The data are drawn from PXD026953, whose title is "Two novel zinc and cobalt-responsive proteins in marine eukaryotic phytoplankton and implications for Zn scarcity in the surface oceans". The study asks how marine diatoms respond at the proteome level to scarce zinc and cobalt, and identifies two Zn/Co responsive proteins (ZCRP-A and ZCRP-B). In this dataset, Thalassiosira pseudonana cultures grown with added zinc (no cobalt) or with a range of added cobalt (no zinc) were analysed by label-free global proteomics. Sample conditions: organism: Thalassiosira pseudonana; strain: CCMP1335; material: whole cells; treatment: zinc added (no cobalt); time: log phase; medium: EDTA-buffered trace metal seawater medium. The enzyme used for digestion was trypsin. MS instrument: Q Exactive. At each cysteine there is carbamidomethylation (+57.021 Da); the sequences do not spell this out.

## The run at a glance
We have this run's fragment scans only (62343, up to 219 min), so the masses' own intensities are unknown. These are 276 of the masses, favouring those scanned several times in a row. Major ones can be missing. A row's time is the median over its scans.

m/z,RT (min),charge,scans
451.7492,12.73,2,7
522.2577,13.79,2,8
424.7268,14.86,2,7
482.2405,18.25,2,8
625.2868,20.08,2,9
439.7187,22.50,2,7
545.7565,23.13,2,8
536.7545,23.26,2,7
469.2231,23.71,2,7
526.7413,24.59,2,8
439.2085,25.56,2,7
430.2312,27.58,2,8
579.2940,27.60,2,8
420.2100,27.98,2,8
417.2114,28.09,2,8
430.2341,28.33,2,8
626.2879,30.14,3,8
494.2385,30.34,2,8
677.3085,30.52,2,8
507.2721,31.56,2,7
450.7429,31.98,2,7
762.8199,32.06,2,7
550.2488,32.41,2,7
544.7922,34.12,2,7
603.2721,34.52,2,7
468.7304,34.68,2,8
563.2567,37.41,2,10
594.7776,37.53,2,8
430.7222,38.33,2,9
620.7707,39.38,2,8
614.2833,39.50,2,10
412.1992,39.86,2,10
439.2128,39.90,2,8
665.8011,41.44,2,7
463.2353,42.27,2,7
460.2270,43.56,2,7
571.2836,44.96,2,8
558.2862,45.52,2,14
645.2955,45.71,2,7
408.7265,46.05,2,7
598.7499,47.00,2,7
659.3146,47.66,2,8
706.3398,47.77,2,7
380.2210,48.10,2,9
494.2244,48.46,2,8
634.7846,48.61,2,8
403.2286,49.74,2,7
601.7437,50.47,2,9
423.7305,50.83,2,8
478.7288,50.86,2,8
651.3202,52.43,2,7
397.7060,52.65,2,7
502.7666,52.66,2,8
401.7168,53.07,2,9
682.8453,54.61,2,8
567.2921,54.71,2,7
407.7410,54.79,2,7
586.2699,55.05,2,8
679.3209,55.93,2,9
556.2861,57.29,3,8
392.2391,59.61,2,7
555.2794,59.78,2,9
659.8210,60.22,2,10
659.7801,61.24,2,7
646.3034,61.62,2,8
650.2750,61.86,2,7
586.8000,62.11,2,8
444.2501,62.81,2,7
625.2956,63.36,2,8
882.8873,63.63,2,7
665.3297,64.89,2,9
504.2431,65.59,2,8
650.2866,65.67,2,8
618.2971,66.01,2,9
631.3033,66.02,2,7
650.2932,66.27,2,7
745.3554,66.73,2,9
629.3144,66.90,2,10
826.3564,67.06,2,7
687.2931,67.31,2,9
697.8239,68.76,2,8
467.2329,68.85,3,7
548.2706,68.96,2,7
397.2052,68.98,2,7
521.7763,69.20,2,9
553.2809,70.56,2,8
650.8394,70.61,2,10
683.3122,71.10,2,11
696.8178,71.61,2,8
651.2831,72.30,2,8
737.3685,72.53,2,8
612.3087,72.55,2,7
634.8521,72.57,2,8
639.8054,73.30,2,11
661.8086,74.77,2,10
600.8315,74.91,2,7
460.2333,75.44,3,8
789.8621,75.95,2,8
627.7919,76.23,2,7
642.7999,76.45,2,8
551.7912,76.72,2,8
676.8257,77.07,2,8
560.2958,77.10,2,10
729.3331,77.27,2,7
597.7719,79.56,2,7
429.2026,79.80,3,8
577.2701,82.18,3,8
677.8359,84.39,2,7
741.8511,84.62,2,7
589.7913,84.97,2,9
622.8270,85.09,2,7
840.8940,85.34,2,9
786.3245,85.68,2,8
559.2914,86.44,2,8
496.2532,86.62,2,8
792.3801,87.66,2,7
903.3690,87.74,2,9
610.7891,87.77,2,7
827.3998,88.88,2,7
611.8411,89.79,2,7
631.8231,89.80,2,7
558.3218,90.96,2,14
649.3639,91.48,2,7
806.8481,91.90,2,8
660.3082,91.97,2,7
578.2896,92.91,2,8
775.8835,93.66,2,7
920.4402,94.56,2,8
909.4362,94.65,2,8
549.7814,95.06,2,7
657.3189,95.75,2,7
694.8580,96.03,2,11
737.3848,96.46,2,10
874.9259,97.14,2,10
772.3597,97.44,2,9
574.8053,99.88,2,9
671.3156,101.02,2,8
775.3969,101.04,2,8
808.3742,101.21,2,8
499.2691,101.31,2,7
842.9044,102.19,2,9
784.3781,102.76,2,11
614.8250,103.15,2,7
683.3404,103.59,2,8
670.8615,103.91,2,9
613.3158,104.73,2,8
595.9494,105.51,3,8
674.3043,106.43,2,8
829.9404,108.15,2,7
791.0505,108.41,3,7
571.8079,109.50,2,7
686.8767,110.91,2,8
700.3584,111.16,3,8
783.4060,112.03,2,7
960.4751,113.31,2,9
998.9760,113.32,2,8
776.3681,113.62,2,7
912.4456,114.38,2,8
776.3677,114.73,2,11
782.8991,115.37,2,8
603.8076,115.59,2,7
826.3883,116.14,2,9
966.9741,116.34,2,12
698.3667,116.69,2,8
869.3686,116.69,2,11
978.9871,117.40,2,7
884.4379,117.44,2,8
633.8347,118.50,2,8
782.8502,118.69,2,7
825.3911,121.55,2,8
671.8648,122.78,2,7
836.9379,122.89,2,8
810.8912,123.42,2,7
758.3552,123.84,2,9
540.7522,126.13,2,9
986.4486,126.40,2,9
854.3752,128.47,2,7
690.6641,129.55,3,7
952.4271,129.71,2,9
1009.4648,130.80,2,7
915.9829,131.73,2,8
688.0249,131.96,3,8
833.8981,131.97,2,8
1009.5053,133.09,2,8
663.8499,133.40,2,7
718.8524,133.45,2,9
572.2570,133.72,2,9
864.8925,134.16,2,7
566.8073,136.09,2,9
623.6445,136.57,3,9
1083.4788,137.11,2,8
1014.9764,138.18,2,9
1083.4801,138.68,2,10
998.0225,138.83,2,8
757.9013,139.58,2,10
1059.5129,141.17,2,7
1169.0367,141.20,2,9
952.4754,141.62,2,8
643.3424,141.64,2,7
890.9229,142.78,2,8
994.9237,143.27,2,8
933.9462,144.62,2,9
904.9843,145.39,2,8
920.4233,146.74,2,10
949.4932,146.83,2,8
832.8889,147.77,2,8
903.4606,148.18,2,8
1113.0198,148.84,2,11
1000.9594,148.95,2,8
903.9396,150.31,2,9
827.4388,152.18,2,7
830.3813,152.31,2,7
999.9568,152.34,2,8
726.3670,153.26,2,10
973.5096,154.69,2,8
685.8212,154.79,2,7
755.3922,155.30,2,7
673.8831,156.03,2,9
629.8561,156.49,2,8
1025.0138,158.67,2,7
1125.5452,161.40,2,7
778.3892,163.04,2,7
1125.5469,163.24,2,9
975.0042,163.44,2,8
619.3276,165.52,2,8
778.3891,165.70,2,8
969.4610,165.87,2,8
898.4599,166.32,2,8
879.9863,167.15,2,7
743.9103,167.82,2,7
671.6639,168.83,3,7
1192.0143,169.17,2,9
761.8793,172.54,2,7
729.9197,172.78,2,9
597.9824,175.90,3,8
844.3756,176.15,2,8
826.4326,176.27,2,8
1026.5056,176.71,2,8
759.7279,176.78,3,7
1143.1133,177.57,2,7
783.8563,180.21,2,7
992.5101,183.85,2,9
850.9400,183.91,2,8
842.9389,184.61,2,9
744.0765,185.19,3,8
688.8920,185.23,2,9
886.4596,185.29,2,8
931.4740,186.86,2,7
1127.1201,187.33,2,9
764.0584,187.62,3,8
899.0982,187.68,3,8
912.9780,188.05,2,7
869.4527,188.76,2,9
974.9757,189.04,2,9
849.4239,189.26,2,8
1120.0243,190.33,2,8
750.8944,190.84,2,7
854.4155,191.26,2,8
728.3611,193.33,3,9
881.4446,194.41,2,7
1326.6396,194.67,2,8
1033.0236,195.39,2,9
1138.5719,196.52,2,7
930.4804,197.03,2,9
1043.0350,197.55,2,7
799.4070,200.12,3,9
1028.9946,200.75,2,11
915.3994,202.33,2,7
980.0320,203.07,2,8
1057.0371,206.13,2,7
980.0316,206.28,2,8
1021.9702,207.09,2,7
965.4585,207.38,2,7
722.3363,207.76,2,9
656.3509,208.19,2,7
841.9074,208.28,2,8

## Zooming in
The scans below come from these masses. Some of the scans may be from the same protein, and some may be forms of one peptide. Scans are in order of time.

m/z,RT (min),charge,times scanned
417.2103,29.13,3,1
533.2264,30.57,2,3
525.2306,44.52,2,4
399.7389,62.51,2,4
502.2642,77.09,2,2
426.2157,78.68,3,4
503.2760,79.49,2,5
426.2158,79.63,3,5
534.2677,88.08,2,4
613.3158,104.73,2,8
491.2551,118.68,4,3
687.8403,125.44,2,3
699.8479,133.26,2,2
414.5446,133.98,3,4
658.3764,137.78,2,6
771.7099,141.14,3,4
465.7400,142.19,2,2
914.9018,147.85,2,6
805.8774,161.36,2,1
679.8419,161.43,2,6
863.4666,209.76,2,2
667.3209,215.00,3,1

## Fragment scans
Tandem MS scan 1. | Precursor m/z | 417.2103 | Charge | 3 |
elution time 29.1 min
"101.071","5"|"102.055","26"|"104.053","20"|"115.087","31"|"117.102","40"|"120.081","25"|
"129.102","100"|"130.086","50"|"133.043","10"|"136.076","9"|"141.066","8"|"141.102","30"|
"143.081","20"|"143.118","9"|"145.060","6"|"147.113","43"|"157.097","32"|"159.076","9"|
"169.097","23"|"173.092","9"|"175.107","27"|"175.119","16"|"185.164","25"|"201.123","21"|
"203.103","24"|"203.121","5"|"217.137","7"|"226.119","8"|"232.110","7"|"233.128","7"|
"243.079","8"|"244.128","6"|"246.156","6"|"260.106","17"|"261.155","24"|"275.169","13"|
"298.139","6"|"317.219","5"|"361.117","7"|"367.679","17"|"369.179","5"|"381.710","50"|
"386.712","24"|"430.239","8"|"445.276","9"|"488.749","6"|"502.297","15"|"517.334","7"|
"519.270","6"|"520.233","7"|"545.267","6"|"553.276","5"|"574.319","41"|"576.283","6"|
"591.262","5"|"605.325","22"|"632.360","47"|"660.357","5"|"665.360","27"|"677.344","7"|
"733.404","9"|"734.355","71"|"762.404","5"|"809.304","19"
Peptide matches: no peptide assigned

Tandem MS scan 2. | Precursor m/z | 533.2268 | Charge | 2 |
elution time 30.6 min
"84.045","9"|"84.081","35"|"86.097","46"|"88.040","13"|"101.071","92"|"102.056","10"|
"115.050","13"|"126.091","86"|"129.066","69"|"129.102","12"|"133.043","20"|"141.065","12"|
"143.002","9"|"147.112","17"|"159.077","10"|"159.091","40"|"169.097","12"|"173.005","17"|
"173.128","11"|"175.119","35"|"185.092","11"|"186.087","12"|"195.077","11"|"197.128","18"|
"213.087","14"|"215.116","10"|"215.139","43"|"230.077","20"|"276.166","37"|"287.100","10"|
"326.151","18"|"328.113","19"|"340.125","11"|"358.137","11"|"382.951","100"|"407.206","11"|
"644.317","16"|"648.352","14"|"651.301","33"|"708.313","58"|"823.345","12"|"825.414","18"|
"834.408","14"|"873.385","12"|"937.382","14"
Peptide matches: {"GAGGDGPM[Oxidation]MTR": "probable", "GAGGDGPMM[Oxidation]TR": "unlikely"}
From: Phosphate transport protein (PTP1, B8BVT0, Thalassiosira pseudonana)
Fragment matches under the best match:
"84.045","9" unassigned|"84.081","35" unassigned|"86.097","46" unassigned|"88.040","13" Imm-D|"101.071","92" a2|"102.056","10" unassigned|
"115.050","13" unassigned|"126.091","86" unassigned|"129.066","69" b2|"129.102","12" unassigned|"133.043","20" unassigned|"141.065","12" unassigned|
"143.002","9" unassigned|"147.112","17" unassigned|"159.077","10" unassigned|"159.091","40" unassigned|"169.097","12" unassigned|"173.005","17" unassigned|
"173.128","11" unassigned|"175.119","35" y1|"185.092","11" unassigned|"186.087","12" b3|"195.077","11" unassigned|"197.128","18" unassigned|
"213.087","14" unassigned|"215.116","10" unassigned|"215.139","43" unassigned|"230.077","20" internal GGD|"276.166","37" y2|"287.100","10" internal GGDG|
"326.151","18" y5++|"328.113","19" unassigned|"340.125","11" b5-H2O|"358.137","11" b5|"382.951","100" unassigned|"407.206","11" y3|
"644.317","16" y6-CH4SO|"648.352","14" unassigned|"651.301","33" y5|"708.313","58" y6|"823.345","12" y7|"825.414","18" unassigned|
"834.408","14" unassigned|"873.385","12" y9-CH4SO|"937.382","14" y9

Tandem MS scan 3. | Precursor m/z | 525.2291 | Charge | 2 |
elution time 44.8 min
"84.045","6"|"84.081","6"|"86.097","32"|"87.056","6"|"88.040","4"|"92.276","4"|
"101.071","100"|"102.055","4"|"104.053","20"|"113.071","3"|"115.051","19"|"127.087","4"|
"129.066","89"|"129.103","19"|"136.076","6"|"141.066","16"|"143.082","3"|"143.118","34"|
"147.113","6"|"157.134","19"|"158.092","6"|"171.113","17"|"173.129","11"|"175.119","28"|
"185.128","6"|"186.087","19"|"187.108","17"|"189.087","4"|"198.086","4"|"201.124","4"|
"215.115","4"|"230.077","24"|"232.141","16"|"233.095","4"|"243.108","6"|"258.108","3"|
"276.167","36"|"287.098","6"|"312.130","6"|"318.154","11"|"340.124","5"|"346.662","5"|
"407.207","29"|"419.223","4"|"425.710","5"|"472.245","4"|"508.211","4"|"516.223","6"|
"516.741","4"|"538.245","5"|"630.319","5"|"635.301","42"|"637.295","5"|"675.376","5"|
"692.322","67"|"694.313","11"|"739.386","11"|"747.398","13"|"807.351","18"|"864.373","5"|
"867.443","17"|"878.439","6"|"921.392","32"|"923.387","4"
Against scan 2, the neutral mass is about 16.00 Da lighter. Shared peaks include scan 2's b2, b3, y1, y2 and y3. Shifted by that mass, divided by the ion's charge: scan 2's y5 to 635.301, y5++ to 318.154, y6 to 692.322, y7 to 807.351, y9 to 921.392.
Peptide matches: {"GAGGDGPMMTR": "confident"}
From: Phosphate transport protein (PTP1, B8BVT0, Thalassiosira pseudonana)
Fragment matches:
"84.045","6" unassigned|"84.081","6" unassigned|"86.097","32" unassigned|"87.056","6" internal GG-CO|"88.040","4" Imm-D|"92.276","4" unassigned|
"101.071","100" a2|"102.055","4" unassigned|"104.053","20" Imm-M|"113.071","3" unassigned|"115.051","19" internal GG|"127.087","4" unassigned|
"129.066","89" b2|"129.103","19" unassigned|"136.076","6" unassigned|"141.066","16" unassigned|"143.082","3" unassigned|"143.118","34" unassigned|
"147.113","6" unassigned|"157.134","19" unassigned|"158.092","6" a3|"171.113","17" unassigned|"173.129","11" unassigned|"175.119","28" y1|
"185.128","6" unassigned|"186.087","19" b3|"187.108","17" unassigned|"189.087","4" unassigned|"198.086","4" unassigned|"201.124","4" unassigned|
"215.115","4" a4|"230.077","24" internal GGD|"232.141","16" unassigned|"233.095","4" internal MT|"243.108","6" b4|"258.108","3" unassigned|
"276.167","36" y2|"287.098","6" internal GGDG|"312.130","6" unassigned|"318.154","11" y5++|"340.124","5" b5-H2O|"346.662","5" y6++|
"407.207","29" y3|"419.223","4" unassigned|"425.710","5" unassigned|"472.245","4" unassigned|"508.211","4" unassigned|"516.223","6" prec-H2O++|
"516.741","4" unassigned|"538.245","5" y4|"630.319","5" unassigned|"635.301","42" y5|"637.295","5" unassigned|"675.376","5" unassigned|
"692.322","67" y6|"694.313","11" unassigned|"739.386","11" unassigned|"747.398","13" unassigned|"807.351","18" y7|"864.373","5" y8|
"867.443","17" unassigned|"878.439","6" unassigned|"921.392","32" y9|"923.387","4" unassigned

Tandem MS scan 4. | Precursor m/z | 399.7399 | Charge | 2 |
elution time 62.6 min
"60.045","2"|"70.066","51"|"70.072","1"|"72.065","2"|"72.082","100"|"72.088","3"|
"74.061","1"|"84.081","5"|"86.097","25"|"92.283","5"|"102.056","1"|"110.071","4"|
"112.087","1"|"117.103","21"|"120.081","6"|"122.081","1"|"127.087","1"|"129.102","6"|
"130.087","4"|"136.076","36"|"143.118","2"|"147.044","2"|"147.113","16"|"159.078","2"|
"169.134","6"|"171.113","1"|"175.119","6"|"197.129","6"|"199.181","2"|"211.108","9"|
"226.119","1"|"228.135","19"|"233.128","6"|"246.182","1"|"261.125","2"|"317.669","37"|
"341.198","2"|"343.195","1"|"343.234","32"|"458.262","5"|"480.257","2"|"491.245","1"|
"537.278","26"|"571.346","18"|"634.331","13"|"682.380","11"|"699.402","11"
Peptide matches: {"VQLDPVK": "confident"}
From: Phosphate transport protein (PTP1, B8BVT0, Thalassiosira pseudonana)
Fragment matches:
"60.045","2" unassigned|"70.066","51" Imm-P|"70.072","1" unassigned|"72.065","2" unassigned|"72.082","100" Imm-V|"72.088","3" unassigned|
"74.061","1" unassigned|"84.081","5" Imm-K-NH3|"86.097","25" Imm-L/I|"92.283","5" unassigned|"102.056","1" unassigned|"110.071","4" unassigned|
"112.087","1" unassigned|"117.103","21" unassigned|"120.081","6" unassigned|"122.081","1" unassigned|"127.087","1" unassigned|"129.102","6" y1-H2O|
"130.087","4" y1-NH3|"136.076","36" unassigned|"143.118","2" unassigned|"147.044","2" unassigned|"147.113","16" y1|"159.078","2" unassigned|
"169.134","6" internal PV-CO|"171.113","1" unassigned|"175.119","6" unassigned|"197.129","6" internal PV|"199.181","2" unassigned|"211.108","9" b2-NH3|
"226.119","1" unassigned|"228.135","19" b2|"233.128","6" unassigned|"246.182","1" y2|"261.125","2" unassigned|"317.669","37" unassigned|
"341.198","2" y6-H2O++|"343.195","1" unassigned|"343.234","32" y3|"458.262","5" y4|"480.257","2" unassigned|"491.245","1" unassigned|
"537.278","26" unassigned|"571.346","18" y5|"634.331","13" unassigned|"682.380","11" y6-NH3|"699.402","11" y6

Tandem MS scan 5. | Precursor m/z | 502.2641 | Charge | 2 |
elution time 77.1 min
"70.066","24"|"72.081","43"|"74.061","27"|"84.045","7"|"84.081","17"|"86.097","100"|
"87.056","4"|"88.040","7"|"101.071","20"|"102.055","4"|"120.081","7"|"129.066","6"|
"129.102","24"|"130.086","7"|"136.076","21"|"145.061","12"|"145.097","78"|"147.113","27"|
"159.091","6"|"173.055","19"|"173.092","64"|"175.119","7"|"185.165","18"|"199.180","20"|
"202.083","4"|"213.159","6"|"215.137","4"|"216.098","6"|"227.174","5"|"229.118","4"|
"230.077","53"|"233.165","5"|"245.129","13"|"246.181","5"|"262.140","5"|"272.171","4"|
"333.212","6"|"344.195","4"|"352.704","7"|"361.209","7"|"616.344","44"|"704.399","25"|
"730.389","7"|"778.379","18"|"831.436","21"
Peptide matches: {"TAQSQQNVK": "possible"}
From: Ribosomal protein L5 (rpl5, Q3S292, Thalassiosira pseudonana), if the peptide is right
Fragment matches:
"70.066","24" unassigned|"72.081","43" Imm-V|"74.061","27" a1|"84.045","7" Imm-Q-NH3|"84.081","17" Imm-K-NH3|"86.097","100" unassigned|
"87.056","4" Imm-N|"88.040","7" unassigned|"101.071","20" Imm-Q|"102.055","4" unassigned|"120.081","7" unassigned|"129.066","6" unassigned|
"129.102","24" y1-H2O|"130.086","7" y1-NH3|"136.076","21" unassigned|"145.061","12" unassigned|"145.097","78" a2|"147.113","27" y1|
"159.091","6" unassigned|"173.055","19" unassigned|"173.092","64" b2|"175.119","7" unassigned|"185.165","18" unassigned|"199.180","20" unassigned|
"202.083","4" unassigned|"213.159","6" unassigned|"215.137","4" unassigned|"216.098","6" unassigned|"227.174","5" unassigned|"229.118","4" unassigned|
"230.077","53" unassigned|"233.165","5" unassigned|"245.129","13" unassigned|"246.181","5" y2|"262.140","5" unassigned|"272.171","4" unassigned|
"333.212","6" unassigned|"344.195","4" unassigned|"352.704","7" unassigned|"361.209","7" unassigned|"616.344","44" y5|"704.399","25" unassigned|
"730.389","7" unassigned|"778.379","18" unassigned|"831.436","21" y7

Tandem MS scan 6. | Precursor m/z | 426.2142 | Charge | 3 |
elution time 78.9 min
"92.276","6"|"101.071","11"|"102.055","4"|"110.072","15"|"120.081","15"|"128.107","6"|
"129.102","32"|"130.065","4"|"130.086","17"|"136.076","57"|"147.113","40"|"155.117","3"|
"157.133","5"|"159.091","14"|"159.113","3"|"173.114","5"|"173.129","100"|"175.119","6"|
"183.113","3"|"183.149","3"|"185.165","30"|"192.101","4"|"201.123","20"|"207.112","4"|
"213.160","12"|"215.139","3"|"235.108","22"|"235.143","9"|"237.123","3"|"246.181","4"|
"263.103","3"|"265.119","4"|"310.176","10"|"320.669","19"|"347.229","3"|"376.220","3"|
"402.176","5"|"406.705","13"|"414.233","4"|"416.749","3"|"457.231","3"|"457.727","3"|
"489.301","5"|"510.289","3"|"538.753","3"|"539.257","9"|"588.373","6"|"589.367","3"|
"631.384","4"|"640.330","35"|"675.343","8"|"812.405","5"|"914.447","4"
Peptide matches: {"TVYTHNEWVK": "confident"}
From: Uncharacterized protein (THAPSDRAFT_4820, B8C0D9, Thalassiosira pseudonana)
Fragment matches:
"92.276","6" unassigned|"101.071","11" unassigned|"102.055","4" Imm-E|"110.072","15" Imm-H|"120.081","15" unassigned|"128.107","6" unassigned|
"129.102","32" y1-H2O|"130.065","4" unassigned|"130.086","17" y1-NH3|"136.076","57" Imm-Y|"147.113","40" y1|"155.117","3" unassigned|
"157.133","5" unassigned|"159.091","14" Imm-W|"159.113","3" unassigned|"173.114","5" unassigned|"173.129","100" a2|"175.119","6" unassigned|
"183.113","3" b2-H2O|"183.149","3" unassigned|"185.165","30" unassigned|"192.101","4" unassigned|"201.123","20" b2|"207.112","4" unassigned|
"213.160","12" unassigned|"215.139","3" unassigned|"235.108","22" unassigned|"235.143","9" unassigned|"237.123","3" internal YT-CO|"246.181","4" y2|
"263.103","3" unassigned|"265.119","4" internal YT|"310.176","10" unassigned|"320.669","19" unassigned|"347.229","3" unassigned|"376.220","3" unassigned|
"402.176","5" internal YTH|"406.705","13" y6++|"414.233","4" unassigned|"416.749","3" unassigned|"457.231","3" y7++|"457.727","3" unassigned|
"489.301","5" unassigned|"510.289","3" unassigned|"538.753","3" unassigned|"539.257","9" unassigned|"588.373","6" unassigned|"589.367","3" unassigned|
"631.384","4" unassigned|"640.330","35" unassigned|"675.343","8" y5|"812.405","5" y6|"914.447","4" unassigned

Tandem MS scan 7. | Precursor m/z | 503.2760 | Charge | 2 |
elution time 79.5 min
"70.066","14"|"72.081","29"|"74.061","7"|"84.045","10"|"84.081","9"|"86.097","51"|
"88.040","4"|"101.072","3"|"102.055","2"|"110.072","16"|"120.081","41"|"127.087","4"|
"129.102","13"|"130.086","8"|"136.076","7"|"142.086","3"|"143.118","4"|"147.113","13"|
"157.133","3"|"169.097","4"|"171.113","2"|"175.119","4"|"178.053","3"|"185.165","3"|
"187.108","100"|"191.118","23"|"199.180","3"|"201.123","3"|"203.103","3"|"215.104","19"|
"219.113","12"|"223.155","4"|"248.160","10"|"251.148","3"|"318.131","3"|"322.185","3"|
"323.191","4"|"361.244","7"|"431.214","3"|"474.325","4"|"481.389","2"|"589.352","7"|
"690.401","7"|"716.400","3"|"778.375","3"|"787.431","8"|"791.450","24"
Peptide matches: {"DVTTDIITK": "confident"}
From: 3-isopropylmalate dehydrogenase (THAPSDRAFT_268875, B8C2I2, Thalassiosira pseudonana)
Fragment matches:
"70.066","14" unassigned|"72.081","29" Imm-V|"74.061","7" Imm-T|"84.045","10" unassigned|"84.081","9" Imm-K-NH3|"86.097","51" Imm-L/I|
"88.040","4" a1|"101.072","3" unassigned|"102.055","2" unassigned|"110.072","16" unassigned|"120.081","41" unassigned|"127.087","4" unassigned|
"129.102","13" y1-H2O|"130.086","8" y1-NH3|"136.076","7" unassigned|"142.086","3" unassigned|"143.118","4" unassigned|"147.113","13" y1|
"157.133","3" unassigned|"169.097","4" unassigned|"171.113","2" unassigned|"175.119","4" unassigned|"178.053","3" unassigned|"185.165","3" unassigned|
"187.108","100" a2|"191.118","23" unassigned|"199.180","3" unassigned|"201.123","3" internal VT|"203.103","3" internal TT|"215.104","19" b2|
"219.113","12" unassigned|"223.155","4" unassigned|"248.160","10" y2|"251.148","3" unassigned|"318.131","3" internal TTD|"322.185","3" unassigned|
"323.191","4" unassigned|"361.244","7" y3|"431.214","3" internal TTDI|"474.325","4" y4|"481.389","2" unassigned|"589.352","7" y5|
"690.401","7" y6|"716.400","3" unassigned|"778.375","3" unassigned|"787.431","8" unassigned|"791.450","24" y7

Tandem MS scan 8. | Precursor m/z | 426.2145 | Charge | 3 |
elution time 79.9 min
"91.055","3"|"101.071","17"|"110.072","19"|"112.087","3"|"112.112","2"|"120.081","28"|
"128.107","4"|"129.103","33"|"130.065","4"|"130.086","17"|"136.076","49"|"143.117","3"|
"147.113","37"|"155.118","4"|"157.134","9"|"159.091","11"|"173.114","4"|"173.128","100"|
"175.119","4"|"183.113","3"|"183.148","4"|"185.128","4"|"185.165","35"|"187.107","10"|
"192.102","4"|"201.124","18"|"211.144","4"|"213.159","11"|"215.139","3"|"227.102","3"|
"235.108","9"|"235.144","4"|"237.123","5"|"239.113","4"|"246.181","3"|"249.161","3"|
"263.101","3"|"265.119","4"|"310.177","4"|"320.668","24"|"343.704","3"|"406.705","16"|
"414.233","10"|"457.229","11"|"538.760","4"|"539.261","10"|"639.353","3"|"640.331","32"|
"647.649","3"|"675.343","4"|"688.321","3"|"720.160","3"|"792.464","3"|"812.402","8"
The same precursor as scan 6. The peaks in common include scan 6's b2, y1, y2, y5, y6, y6++ and y7++.
Peptide matches: {"TVYTHNEWVK": "confident"}
From: Uncharacterized protein (THAPSDRAFT_4820, B8C0D9, Thalassiosira pseudonana)
Fragment matches:
"91.055","3" unassigned|"101.071","17" unassigned|"110.072","19" Imm-H|"112.087","3" unassigned|"112.112","2" unassigned|"120.081","28" unassigned|
"128.107","4" unassigned|"129.103","33" y1-H2O|"130.065","4" unassigned|"130.086","17" y1-NH3|"136.076","49" Imm-Y|"143.117","3" unassigned|
"147.113","37" y1|"155.118","4" unassigned|"157.134","9" unassigned|"159.091","11" Imm-W|"173.114","4" unassigned|"173.128","100" a2|
"175.119","4" unassigned|"183.113","3" b2-H2O|"183.148","4" unassigned|"185.128","4" unassigned|"185.165","35" unassigned|"187.107","10" unassigned|
"192.102","4" unassigned|"201.124","18" b2|"211.144","4" unassigned|"213.159","11" unassigned|"215.139","3" unassigned|"227.102","3" unassigned|
"235.108","9" unassigned|"235.144","4" unassigned|"237.123","5" internal YT-CO|"239.113","4" internal TH|"246.181","3" y2|"249.161","3" unassigned|
"263.101","3" unassigned|"265.119","4" internal YT|"310.177","4" unassigned|"320.668","24" unassigned|"343.704","3" unassigned|"406.705","16" y6++|
"414.233","10" unassigned|"457.229","11" y7++|"538.760","4" y8++|"539.261","10" unassigned|"639.353","3" unassigned|"640.331","32" unassigned|
"647.649","3" unassigned|"675.343","4" y5|"688.321","3" unassigned|"720.160","3" unassigned|"792.464","3" unassigned|"812.402","8" y6

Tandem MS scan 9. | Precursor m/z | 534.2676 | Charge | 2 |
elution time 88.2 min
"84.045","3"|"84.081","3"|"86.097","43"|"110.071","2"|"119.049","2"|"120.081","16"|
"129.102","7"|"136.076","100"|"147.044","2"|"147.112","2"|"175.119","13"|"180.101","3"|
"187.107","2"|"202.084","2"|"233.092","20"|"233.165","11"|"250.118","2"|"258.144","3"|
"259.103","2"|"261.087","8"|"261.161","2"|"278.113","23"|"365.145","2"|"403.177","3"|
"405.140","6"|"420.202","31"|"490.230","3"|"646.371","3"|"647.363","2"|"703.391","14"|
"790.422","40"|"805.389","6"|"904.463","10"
Peptide matches: {"YNSGLIGGMR": "confident"}
From: Phosphate transport protein (PTP1, B8BVT0, Thalassiosira pseudonana)
Fragment matches:
"84.045","3" unassigned|"84.081","3" unassigned|"86.097","43" Imm-L/I|"110.071","2" unassigned|"119.049","2" unassigned|"120.081","16" unassigned|
"129.102","7" unassigned|"136.076","100" Imm-Y|"147.044","2" unassigned|"147.112","2" unassigned|"175.119","13" y1|"180.101","3" unassigned|
"187.107","2" unassigned|"202.084","2" internal NS|"233.092","20" unassigned|"233.165","11" unassigned|"250.118","2" a2|"258.144","3" internal SGL|
"259.103","2" internal NSG|"261.087","8" b2-NH3|"261.161","2" unassigned|"278.113","23" b2|"365.145","2" b3|"403.177","3" y4-NH3|
"405.140","6" b4-NH3|"420.202","31" y4|"490.230","3" unassigned|"646.371","3" y6|"647.363","2" unassigned|"703.391","14" y7|
"790.422","40" y8|"805.389","6" unassigned|"904.463","10" y9

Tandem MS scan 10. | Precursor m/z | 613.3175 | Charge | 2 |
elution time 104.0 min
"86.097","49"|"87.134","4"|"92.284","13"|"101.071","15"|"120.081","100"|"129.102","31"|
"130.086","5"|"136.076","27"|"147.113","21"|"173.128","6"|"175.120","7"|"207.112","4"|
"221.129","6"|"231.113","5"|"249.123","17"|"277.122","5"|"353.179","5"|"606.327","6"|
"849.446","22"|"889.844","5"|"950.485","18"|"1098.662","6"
Peptide matches: no peptide assigned

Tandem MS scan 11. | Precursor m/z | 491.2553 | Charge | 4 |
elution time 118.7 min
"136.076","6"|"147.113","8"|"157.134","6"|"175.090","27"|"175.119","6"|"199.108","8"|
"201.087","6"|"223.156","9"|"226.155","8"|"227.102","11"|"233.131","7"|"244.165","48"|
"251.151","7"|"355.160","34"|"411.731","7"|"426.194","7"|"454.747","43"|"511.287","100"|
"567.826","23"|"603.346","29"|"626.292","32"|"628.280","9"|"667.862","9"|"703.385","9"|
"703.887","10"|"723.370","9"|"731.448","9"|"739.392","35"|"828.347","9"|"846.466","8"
Peptide matches: {"MAPEQAEAIISAAHRPNR": "probable"}
From: Uncharacterized protein (THAPSDRAFT_4820, B8C0D9, Thalassiosira pseudonana)
Fragment matches:
"136.076","6" unassigned|"147.113","8" unassigned|"157.134","6" unassigned|"175.090","27" a2|"175.119","6" y1|"199.108","8" internal PE-CO|
"201.087","6" internal AE|"223.156","9" unassigned|"226.155","8" unassigned|"227.102","11" internal PE|"233.131","7" unassigned|"244.165","48" unassigned|
"251.151","7" unassigned|"355.160","34" internal PEQ|"411.731","7" unassigned|"426.194","7" unassigned|"454.747","43" y8++|"511.287","100" y9++|
"567.826","23" y10++|"603.346","29" y11++|"626.292","32" unassigned|"628.280","9" b6|"667.862","9" y12++|"703.385","9" y13++|
"703.887","10" y13++ isotope|"723.370","9" unassigned|"731.448","9" unassigned|"739.392","35" unassigned|"828.347","9" b8|"846.466","8" unassigned

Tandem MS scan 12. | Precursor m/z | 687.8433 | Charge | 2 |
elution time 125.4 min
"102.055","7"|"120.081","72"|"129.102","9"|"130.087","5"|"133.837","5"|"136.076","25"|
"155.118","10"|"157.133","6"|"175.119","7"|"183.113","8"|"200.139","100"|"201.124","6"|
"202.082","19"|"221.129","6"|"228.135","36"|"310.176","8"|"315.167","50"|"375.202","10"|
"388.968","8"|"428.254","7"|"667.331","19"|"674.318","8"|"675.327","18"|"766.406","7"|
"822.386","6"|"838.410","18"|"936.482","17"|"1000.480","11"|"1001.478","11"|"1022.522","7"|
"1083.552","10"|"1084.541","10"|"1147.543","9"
Peptide matches: {"NLFSM[Oxidation]VNSGVYK": "probable"}
From: Uncharacterized protein (THAPSDRAFT_4820, B8C0D9, Thalassiosira pseudonana)
Fragment matches:
"102.055","7" unassigned|"120.081","72" Imm-F|"129.102","9" y1-H2O|"130.087","5" y1-NH3|"133.837","5" unassigned|"136.076","25" Imm-Y|
"155.118","10" unassigned|"157.133","6" unassigned|"175.119","7" unassigned|"183.113","8" unassigned|"200.139","100" a2|"201.124","6" unassigned|
"202.082","19" internal NS|"221.129","6" unassigned|"228.135","36" b2|"310.176","8" y2|"315.167","50" unassigned|"375.202","10" b3|
"388.968","8" unassigned|"428.254","7" unassigned|"667.331","19" y6|"674.318","8" unassigned|"675.327","18" unassigned|"766.406","7" y7|
"822.386","6" b7|"838.410","18" unassigned|"936.482","17" y9-CH4SO|"1000.480","11" y9|"1001.478","11" y9 isotope|"1022.522","7" unassigned|
"1083.552","10" y10-CH4SO|"1084.541","10" unassigned|"1147.543","9" y10

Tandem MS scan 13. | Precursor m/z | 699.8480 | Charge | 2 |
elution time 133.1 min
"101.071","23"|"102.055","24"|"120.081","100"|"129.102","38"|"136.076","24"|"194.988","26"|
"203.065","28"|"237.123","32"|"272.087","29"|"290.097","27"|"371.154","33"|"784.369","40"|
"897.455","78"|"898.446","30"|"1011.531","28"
Peptide matches: {"SDSVLLSCIGGYK": "probable"}
From: 3-isopropylmalate dehydrogenase (THAPSDRAFT_268875, B8C2I2, Thalassiosira pseudonana)
Fragment matches:
"101.071","23" unassigned|"102.055","24" unassigned|"120.081","100" unassigned|"129.102","38" y1-H2O|"136.076","24" Imm-Y|"194.988","26" unassigned|
"203.065","28" b2|"237.123","32" unassigned|"272.087","29" b3-H2O|"290.097","27" b3|"371.154","33" b4-H2O|"784.369","40" y7|
"897.455","78" y8|"898.446","30" unassigned|"1011.531","28" unassigned

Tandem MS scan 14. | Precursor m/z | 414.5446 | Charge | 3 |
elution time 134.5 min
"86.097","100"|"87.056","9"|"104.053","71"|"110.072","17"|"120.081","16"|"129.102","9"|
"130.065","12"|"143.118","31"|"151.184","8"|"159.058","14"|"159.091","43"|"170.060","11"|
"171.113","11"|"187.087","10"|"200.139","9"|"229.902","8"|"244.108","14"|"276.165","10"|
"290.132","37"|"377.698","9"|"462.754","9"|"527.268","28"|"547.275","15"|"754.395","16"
Peptide matches: {"MWGLNINHTR": "probable"}
From: Uncharacterized protein (THAPSDRAFT_4820, B8C0D9, Thalassiosira pseudonana)
Fragment matches:
"86.097","100" Imm-L/I|"87.056","9" Imm-N|"104.053","71" Imm-M|"110.072","17" Imm-H|"120.081","16" unassigned|"129.102","9" unassigned|
"130.065","12" unassigned|"143.118","31" internal GL-CO|"151.184","8" unassigned|"159.058","14" unassigned|"159.091","43" Imm-W|"170.060","11" unassigned|
"171.113","11" internal GL|"187.087","10" unassigned|"200.139","9" unassigned|"229.902","8" unassigned|"244.108","14" internal WG|"276.165","10" y2|
"290.132","37" a2|"377.698","9" y6++|"462.754","9" y8++|"527.268","28" y4|"547.275","15" y9-NH3++|"754.395","16" y6

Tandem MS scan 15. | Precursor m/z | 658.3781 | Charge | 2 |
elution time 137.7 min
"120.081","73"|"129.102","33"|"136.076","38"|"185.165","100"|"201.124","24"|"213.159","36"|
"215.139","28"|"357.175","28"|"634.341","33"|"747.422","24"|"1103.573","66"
Peptide matches: {"VLDQLIDASTLK": "probable"}
From: 3-isopropylmalate dehydrogenase (THAPSDRAFT_268875, B8C2I2, Thalassiosira pseudonana)
Fragment matches:
"120.081","73" unassigned|"129.102","33" y1-H2O|"136.076","38" unassigned|"185.165","100" a2|"201.124","24" unassigned|"213.159","36" b2|
"215.139","28" internal TL|"357.175","28" internal LDQ|"634.341","33" y6|"747.422","24" y7|"1103.573","66" y10

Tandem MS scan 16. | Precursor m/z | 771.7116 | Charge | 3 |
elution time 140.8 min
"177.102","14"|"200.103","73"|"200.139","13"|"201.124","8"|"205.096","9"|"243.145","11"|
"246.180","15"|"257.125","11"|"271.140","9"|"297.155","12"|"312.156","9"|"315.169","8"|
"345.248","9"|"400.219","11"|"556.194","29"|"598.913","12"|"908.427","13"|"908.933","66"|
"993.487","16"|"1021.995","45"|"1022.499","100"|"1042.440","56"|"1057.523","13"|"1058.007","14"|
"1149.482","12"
Peptide matches: {"GAAAGGICCSITHGALCPVDVVK": "probable"}
From: Phosphate transport protein (PTP1, B8BVT0, Thalassiosira pseudonana)
Fragment matches:
"177.102","14" unassigned|"200.103","73" b3|"200.139","13" unassigned|"201.124","8" unassigned|"205.096","9" unassigned|"243.145","11" a4|
"246.180","15" y2|"257.125","11" internal AAGG|"271.140","9" b4|"297.155","12" unassigned|"312.156","9" internal PVD|"315.169","8" unassigned|
"345.248","9" y3|"400.219","11" unassigned|"556.194","29" unassigned|"598.913","12" unassigned|"908.427","13" y16++|"908.933","66" unassigned|
"993.487","16" y18++|"1021.995","45" y19++|"1022.499","100" y19++ isotope|"1042.440","56" unassigned|"1057.523","13" y20++|"1058.007","14" unassigned|
"1149.482","12" unassigned

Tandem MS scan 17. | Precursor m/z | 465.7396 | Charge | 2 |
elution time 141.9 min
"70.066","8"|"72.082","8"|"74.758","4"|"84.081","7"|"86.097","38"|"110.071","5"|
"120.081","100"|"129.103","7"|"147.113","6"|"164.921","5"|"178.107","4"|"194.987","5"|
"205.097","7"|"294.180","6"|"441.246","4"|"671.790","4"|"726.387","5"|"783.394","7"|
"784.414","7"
Peptide matches: {"FGGVEFFK": "confident"}
From: Phosphate transport protein (PTP1, B8BVT0, Thalassiosira pseudonana)
Fragment matches:
"70.066","8" unassigned|"72.082","8" Imm-V|"74.758","4" unassigned|"84.081","7" Imm-K-NH3|"86.097","38" unassigned|"110.071","5" unassigned|
"120.081","100" Imm-F|"129.103","7" y1-H2O|"147.113","6" y1|"164.921","5" unassigned|"178.107","4" unassigned|"194.987","5" unassigned|
"205.097","7" b2|"294.180","6" y2|"441.246","4" y3|"671.790","4" unassigned|"726.387","5" y6|"783.394","7" y7|
"784.414","7" unassigned

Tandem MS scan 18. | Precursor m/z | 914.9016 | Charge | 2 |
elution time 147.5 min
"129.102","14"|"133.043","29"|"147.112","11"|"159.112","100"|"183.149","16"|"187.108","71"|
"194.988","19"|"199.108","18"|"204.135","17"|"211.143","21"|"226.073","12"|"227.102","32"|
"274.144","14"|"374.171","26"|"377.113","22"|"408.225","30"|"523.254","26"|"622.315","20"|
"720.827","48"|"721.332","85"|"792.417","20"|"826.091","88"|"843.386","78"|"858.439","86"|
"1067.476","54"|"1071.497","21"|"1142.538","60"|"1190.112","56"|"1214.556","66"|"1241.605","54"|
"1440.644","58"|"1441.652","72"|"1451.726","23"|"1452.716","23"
Peptide matches: {"SVSDPEFCDGLVDGFGK": "confident"}
From: Phosphate transport protein (PTP1, B8BVT0, Thalassiosira pseudonana)
Fragment matches:
"129.102","14" y1-H2O|"133.043","29" Imm-C(cam)|"147.112","11" y1|"159.112","100" a2|"183.149","16" unassigned|"187.108","71" b2|
"194.988","19" unassigned|"199.108","18" unassigned|"204.135","17" y2|"211.143","21" unassigned|"226.073","12" unassigned|"227.102","32" unassigned|
"274.144","14" b3|"374.171","26" internal PEF|"377.113","22" unassigned|"408.225","30" y4|"523.254","26" y5|"622.315","20" y6|
"720.827","48" y13++|"721.332","85" unassigned|"792.417","20" y8|"826.091","88" unassigned|"843.386","78" unassigned|"858.439","86" unassigned|
"1067.476","54" y10|"1071.497","21" unassigned|"1142.538","60" unassigned|"1190.112","56" unassigned|"1214.556","66" y11|"1241.605","54" unassigned|
"1440.644","58" y13|"1441.652","72" y13 isotope|"1451.726","23" unassigned|"1452.716","23" unassigned

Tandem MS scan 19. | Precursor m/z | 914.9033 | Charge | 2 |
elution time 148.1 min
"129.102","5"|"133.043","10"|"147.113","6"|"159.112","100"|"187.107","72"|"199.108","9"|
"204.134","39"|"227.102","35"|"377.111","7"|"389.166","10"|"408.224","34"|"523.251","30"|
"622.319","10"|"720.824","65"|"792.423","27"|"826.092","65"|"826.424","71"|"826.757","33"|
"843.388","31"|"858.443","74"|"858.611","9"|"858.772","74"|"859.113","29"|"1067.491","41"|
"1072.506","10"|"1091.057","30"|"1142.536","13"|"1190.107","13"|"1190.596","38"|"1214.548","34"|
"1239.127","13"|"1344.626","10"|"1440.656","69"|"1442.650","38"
Same precursor as scan 18. The peaks in common include scan 18's y4, y5, y6, y8, y10, y11, y13 and y13++.
Peptide matches: {"SVSDPEFCDGLVDGFGK": "confident"}
From: Phosphate transport protein (PTP1, B8BVT0, Thalassiosira pseudonana)
Fragment matches:
"129.102","5" y1-H2O|"133.043","10" Imm-C(cam)|"147.113","6" y1|"159.112","100" a2|"187.107","72" b2|"199.108","9" internal PE-CO|
"204.134","39" y2|"227.102","35" internal PE|"377.111","7" unassigned|"389.166","10" b4|"408.224","34" y4|"523.251","30" y5|
"622.319","10" y6|"720.824","65" y13++|"792.423","27" y8|"826.092","65" unassigned|"826.424","71" unassigned|"826.757","33" unassigned|
"843.388","31" unassigned|"858.443","74" unassigned|"858.611","9" unassigned|"858.772","74" unassigned|"859.113","29" unassigned|"1067.491","41" y10|
"1072.506","10" unassigned|"1091.057","30" unassigned|"1142.536","13" unassigned|"1190.107","13" unassigned|"1190.596","38" unassigned|"1214.548","34" y11|
"1239.127","13" unassigned|"1344.626","10" unassigned|"1440.656","69" y13|"1442.650","38" unassigned

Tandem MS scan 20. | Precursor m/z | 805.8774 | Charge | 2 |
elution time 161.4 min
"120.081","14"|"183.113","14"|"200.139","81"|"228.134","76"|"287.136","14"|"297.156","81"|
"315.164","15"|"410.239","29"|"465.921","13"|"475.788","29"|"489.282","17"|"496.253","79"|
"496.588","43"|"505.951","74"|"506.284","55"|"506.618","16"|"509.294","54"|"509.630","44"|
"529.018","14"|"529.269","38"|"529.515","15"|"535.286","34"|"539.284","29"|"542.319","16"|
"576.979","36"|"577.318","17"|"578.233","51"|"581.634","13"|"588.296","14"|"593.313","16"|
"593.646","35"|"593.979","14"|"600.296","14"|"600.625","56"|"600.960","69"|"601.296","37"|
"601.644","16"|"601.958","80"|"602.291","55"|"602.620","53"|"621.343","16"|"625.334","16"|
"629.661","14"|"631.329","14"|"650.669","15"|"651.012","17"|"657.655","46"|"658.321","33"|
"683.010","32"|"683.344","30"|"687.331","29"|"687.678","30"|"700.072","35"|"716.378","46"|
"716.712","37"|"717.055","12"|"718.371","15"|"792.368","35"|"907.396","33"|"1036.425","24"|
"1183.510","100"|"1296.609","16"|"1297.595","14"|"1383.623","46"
Peptide matches: {"NLSIFEDTLGGCER": "confident"}
From: Uncharacterized protein (THAPSDRAFT_4820, B8C0D9, Thalassiosira pseudonana)
Fragment matches:
"120.081","14" Imm-F|"183.113","14" unassigned|"200.139","81" a2|"228.134","76" b2|"287.136","14" y2-NH3|"297.156","81" b3-H2O|
"315.164","15" b3|"410.239","29" b4-H2O|"465.921","13" unassigned|"475.788","29" unassigned|"489.282","17" unassigned|"496.253","79" unassigned|
"496.588","43" unassigned|"505.951","74" unassigned|"506.284","55" unassigned|"506.618","16" unassigned|"509.294","54" unassigned|"509.630","44" unassigned|
"529.018","14" unassigned|"529.269","38" unassigned|"529.515","15" unassigned|"535.286","34" unassigned|"539.284","29" unassigned|"542.319","16" unassigned|
"576.979","36" unassigned|"577.318","17" unassigned|"578.233","51" y5|"581.634","13" unassigned|"588.296","14" unassigned|"593.313","16" unassigned|
"593.646","35" unassigned|"593.979","14" unassigned|"600.296","14" unassigned|"600.625","56" unassigned|"600.960","69" unassigned|"601.296","37" unassigned|
"601.644","16" unassigned|"601.958","80" unassigned|"602.291","55" unassigned|"602.620","53" unassigned|"621.343","16" unassigned|"625.334","16" unassigned|
"629.661","14" unassigned|"631.329","14" unassigned|"650.669","15" unassigned|"651.012","17" unassigned|"657.655","46" unassigned|"658.321","33" unassigned|
"683.010","32" unassigned|"683.344","30" unassigned|"687.331","29" b6-NH3|"687.678","30" unassigned|"700.072","35" unassigned|"716.378","46" unassigned|
"716.712","37" unassigned|"717.055","12" unassigned|"718.371","15" unassigned|"792.368","35" y7|"907.396","33" y8|"1036.425","24" y9|
"1183.510","100" y10|"1296.609","16" y11|"1297.595","14" unassigned|"1383.623","46" y12

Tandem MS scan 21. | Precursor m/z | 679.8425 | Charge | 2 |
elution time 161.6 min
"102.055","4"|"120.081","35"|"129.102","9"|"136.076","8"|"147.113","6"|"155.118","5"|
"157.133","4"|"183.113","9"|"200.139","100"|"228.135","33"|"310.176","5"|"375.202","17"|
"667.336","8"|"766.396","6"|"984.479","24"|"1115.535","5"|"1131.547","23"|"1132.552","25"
Compared with scan 12, the neutral mass is about 16.00 Da lighter. Shared peaks include scan 12's b2, b3, y2 and y6. Moved by the same mass: that scan's y9 to 984.479, y10 to 1131.547.
Peptide matches: {"NLFSMVNSGVYK": "confident"}
From: Uncharacterized protein (THAPSDRAFT_4820, B8C0D9, Thalassiosira pseudonana)
Fragment matches:
"102.055","4" unassigned|"120.081","35" Imm-F|"129.102","9" y1-H2O|"136.076","8" Imm-Y|"147.113","6" y1|"155.118","5" unassigned|
"157.133","4" unassigned|"183.113","9" unassigned|"200.139","100" a2|"228.135","33" b2|"310.176","5" y2|"375.202","17" b3|
"667.336","8" y6|"766.396","6" unassigned|"984.479","24" y9|"1115.535","5" unassigned|"1131.547","23" y10|"1132.552","25" y10 isotope

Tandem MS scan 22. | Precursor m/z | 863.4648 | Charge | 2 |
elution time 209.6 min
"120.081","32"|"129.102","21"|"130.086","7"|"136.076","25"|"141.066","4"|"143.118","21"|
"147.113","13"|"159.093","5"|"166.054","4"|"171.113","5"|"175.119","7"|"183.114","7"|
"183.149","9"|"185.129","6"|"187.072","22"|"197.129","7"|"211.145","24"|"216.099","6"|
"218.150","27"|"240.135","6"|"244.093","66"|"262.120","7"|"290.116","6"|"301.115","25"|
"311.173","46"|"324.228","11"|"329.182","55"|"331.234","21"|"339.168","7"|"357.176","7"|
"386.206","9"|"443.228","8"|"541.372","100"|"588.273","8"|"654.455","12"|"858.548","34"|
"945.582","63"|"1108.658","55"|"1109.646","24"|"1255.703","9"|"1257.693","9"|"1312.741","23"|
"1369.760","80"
Peptide matches: {"ADGIGGFYSGFLPILAK": "confident"}
From: Phosphate transport protein (PTP1, B8BVT0, Thalassiosira pseudonana)
Fragment matches:
"120.081","32" Imm-F|"129.102","21" y1-H2O|"130.086","7" y1-NH3|"136.076","25" Imm-Y|"141.066","4" unassigned|"143.118","21" internal GI-CO|
"147.113","13" y1|"159.093","5" unassigned|"166.054","4" unassigned|"171.113","5" internal GI|"175.119","7" unassigned|"183.114","7" unassigned|
"183.149","9" internal LP-CO|"185.129","6" internal LA|"187.072","22" b2|"197.129","7" unassigned|"211.145","24" internal LP|"216.099","6" a3|
"218.150","27" y2|"240.135","6" unassigned|"244.093","66" b3|"262.120","7" internal GGF|"290.116","6" unassigned|"301.115","25" unassigned|
"311.173","46" unassigned|"324.228","11" internal LPI|"329.182","55" a4|"331.234","21" y3|"339.168","7" b4-H2O|"357.176","7" b4|
"386.206","9" unassigned|"443.228","8" unassigned|"541.372","100" y5|"588.273","8" unassigned|"654.455","12" y6|"858.548","34" y8|
"945.582","63" y9|"1108.658","55" unassigned|"1109.646","24" unassigned|"1255.703","9" y11|"1257.693","9" unassigned|"1312.741","23" y12|
"1369.760","80" y13

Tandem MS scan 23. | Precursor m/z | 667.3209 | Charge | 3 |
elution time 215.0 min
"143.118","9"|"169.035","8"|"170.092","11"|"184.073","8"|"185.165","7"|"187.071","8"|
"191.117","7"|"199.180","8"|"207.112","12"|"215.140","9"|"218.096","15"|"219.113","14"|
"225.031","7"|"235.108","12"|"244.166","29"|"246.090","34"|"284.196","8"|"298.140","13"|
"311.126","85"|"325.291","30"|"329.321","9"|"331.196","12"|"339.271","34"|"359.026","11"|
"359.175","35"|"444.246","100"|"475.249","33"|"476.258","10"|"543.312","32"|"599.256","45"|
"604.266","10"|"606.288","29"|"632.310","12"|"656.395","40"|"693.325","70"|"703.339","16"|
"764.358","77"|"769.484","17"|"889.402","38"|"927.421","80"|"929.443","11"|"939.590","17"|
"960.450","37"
Peptide matches: {"FAVQGEAADAIYASMGSSPK": "confident"}
From: Phosphate transport protein (PTP1, B8BVT0, Thalassiosira pseudonana)
Fragment matches:
"143.118","9" unassigned|"169.035","8" unassigned|"170.092","11" unassigned|"184.073","8" unassigned|"185.165","7" unassigned|"187.071","8" internal GE|
"191.117","7" a2|"199.180","8" unassigned|"207.112","12" internal YA-CO|"215.140","9" unassigned|"218.096","15" unassigned|"219.113","14" b2|
"225.031","7" unassigned|"235.108","12" internal YA|"244.166","29" y2|"246.090","34" unassigned|"284.196","8" unassigned|"298.140","13" unassigned|
"311.126","85" unassigned|"325.291","30" unassigned|"329.321","9" unassigned|"331.196","12" y3|"339.271","34" unassigned|"359.026","11" unassigned|
"359.175","35" unassigned|"444.246","100" unassigned|"475.249","33" y5|"476.258","10" unassigned|"543.312","32" unassigned|"599.256","45" unassigned|
"604.266","10" unassigned|"606.288","29" y6|"632.310","12" b6|"656.395","40" unassigned|"693.325","70" y7|"703.339","16" b7|
"764.358","77" y8|"769.484","17" unassigned|"889.402","38" b9|"927.421","80" y9|"929.443","11" unassigned|"939.590","17" unassigned|
"960.450","37" b10
Likely co-fragmented peptide: NMITGSATADVGLLLVPAEK, charge 3, m/z 667.36; its peaks: 246.090 (b2), 359.175 (b3), 444.246 (y4), 543.312 (y5), 656.395 (y6), 769.484 (y7), 939.590 (y9)

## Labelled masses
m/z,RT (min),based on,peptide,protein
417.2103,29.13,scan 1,not assigned,-
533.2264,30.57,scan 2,GAGGDGPM[Oxidation]MTR (site uncertain),PTP1
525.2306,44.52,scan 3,GAGGDGPMMTR,PTP1
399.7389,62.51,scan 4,VQLDPVK,PTP1
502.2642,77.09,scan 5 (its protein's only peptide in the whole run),TAQSQQNVK (only a guess),"rpl5, if the peptide is right (rests on one peptide)"
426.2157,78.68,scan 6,TVYTHNEWVK,Uncharacterized protein (B8C0D9)
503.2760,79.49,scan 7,DVTTDIITK,3-isopropylmalate dehydrogenase (B8C2I2)
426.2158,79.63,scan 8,TVYTHNEWVK,Uncharacterized protein (B8C0D9)
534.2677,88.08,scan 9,YNSGLIGGMR,PTP1
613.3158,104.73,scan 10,not assigned,-
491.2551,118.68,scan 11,MAPEQAEAIISAAHRPNR,Uncharacterized protein (B8C0D9)
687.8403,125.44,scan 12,NLFSM[Oxidation]VNSGVYK,Uncharacterized protein (B8C0D9)
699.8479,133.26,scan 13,SDSVLLSCIGGYK,3-isopropylmalate dehydrogenase (B8C2I2)
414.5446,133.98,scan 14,MWGLNINHTR,Uncharacterized protein (B8C0D9)
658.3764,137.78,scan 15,VLDQLIDASTLK,3-isopropylmalate dehydrogenase (B8C2I2)
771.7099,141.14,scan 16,GAAAGGICCSITHGALCPVDVVK,PTP1
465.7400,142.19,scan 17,FGGVEFFK,PTP1
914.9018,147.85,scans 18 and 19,SVSDPEFCDGLVDGFGK,PTP1
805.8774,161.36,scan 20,NLSIFEDTLGGCER,Uncharacterized protein (B8C0D9)
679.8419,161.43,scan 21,NLFSMVNSGVYK,Uncharacterized protein (B8C0D9)
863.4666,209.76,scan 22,ADGIGGFYSGFLPILAK,PTP1
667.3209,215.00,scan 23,FAVQGEAADAIYASMGSSPK,PTP1

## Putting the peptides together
- Scans 2, 3, 4, 9, 16, 17, 18, 19, 22 and 23: 8 peptides of Phosphate transport protein (PTP1, B8BVT0, Thalassiosira pseudonana). These scans cover residues 7-29, 32-48, 78-85, 130-146, 150-166, 175-194 and 234-244 of its 301 residues.
- Scans 6, 8, 11, 12, 14, 20 and 21: 5 peptides of Uncharacterized protein (THAPSDRAFT_4820, B8C0D9, Thalassiosira pseudonana). These scans cover residues 71-80, 90-101, 180-189, 251-268 and 293-306 of its 408 residues.
- Scans 7, 13 and 15: 3 peptides of 3-isopropylmalate dehydrogenase (THAPSDRAFT_268875, B8C2I2, Thalassiosira pseudonana). These scans cover residues 115-127, 159-170 and 252-260 of its 414 residues.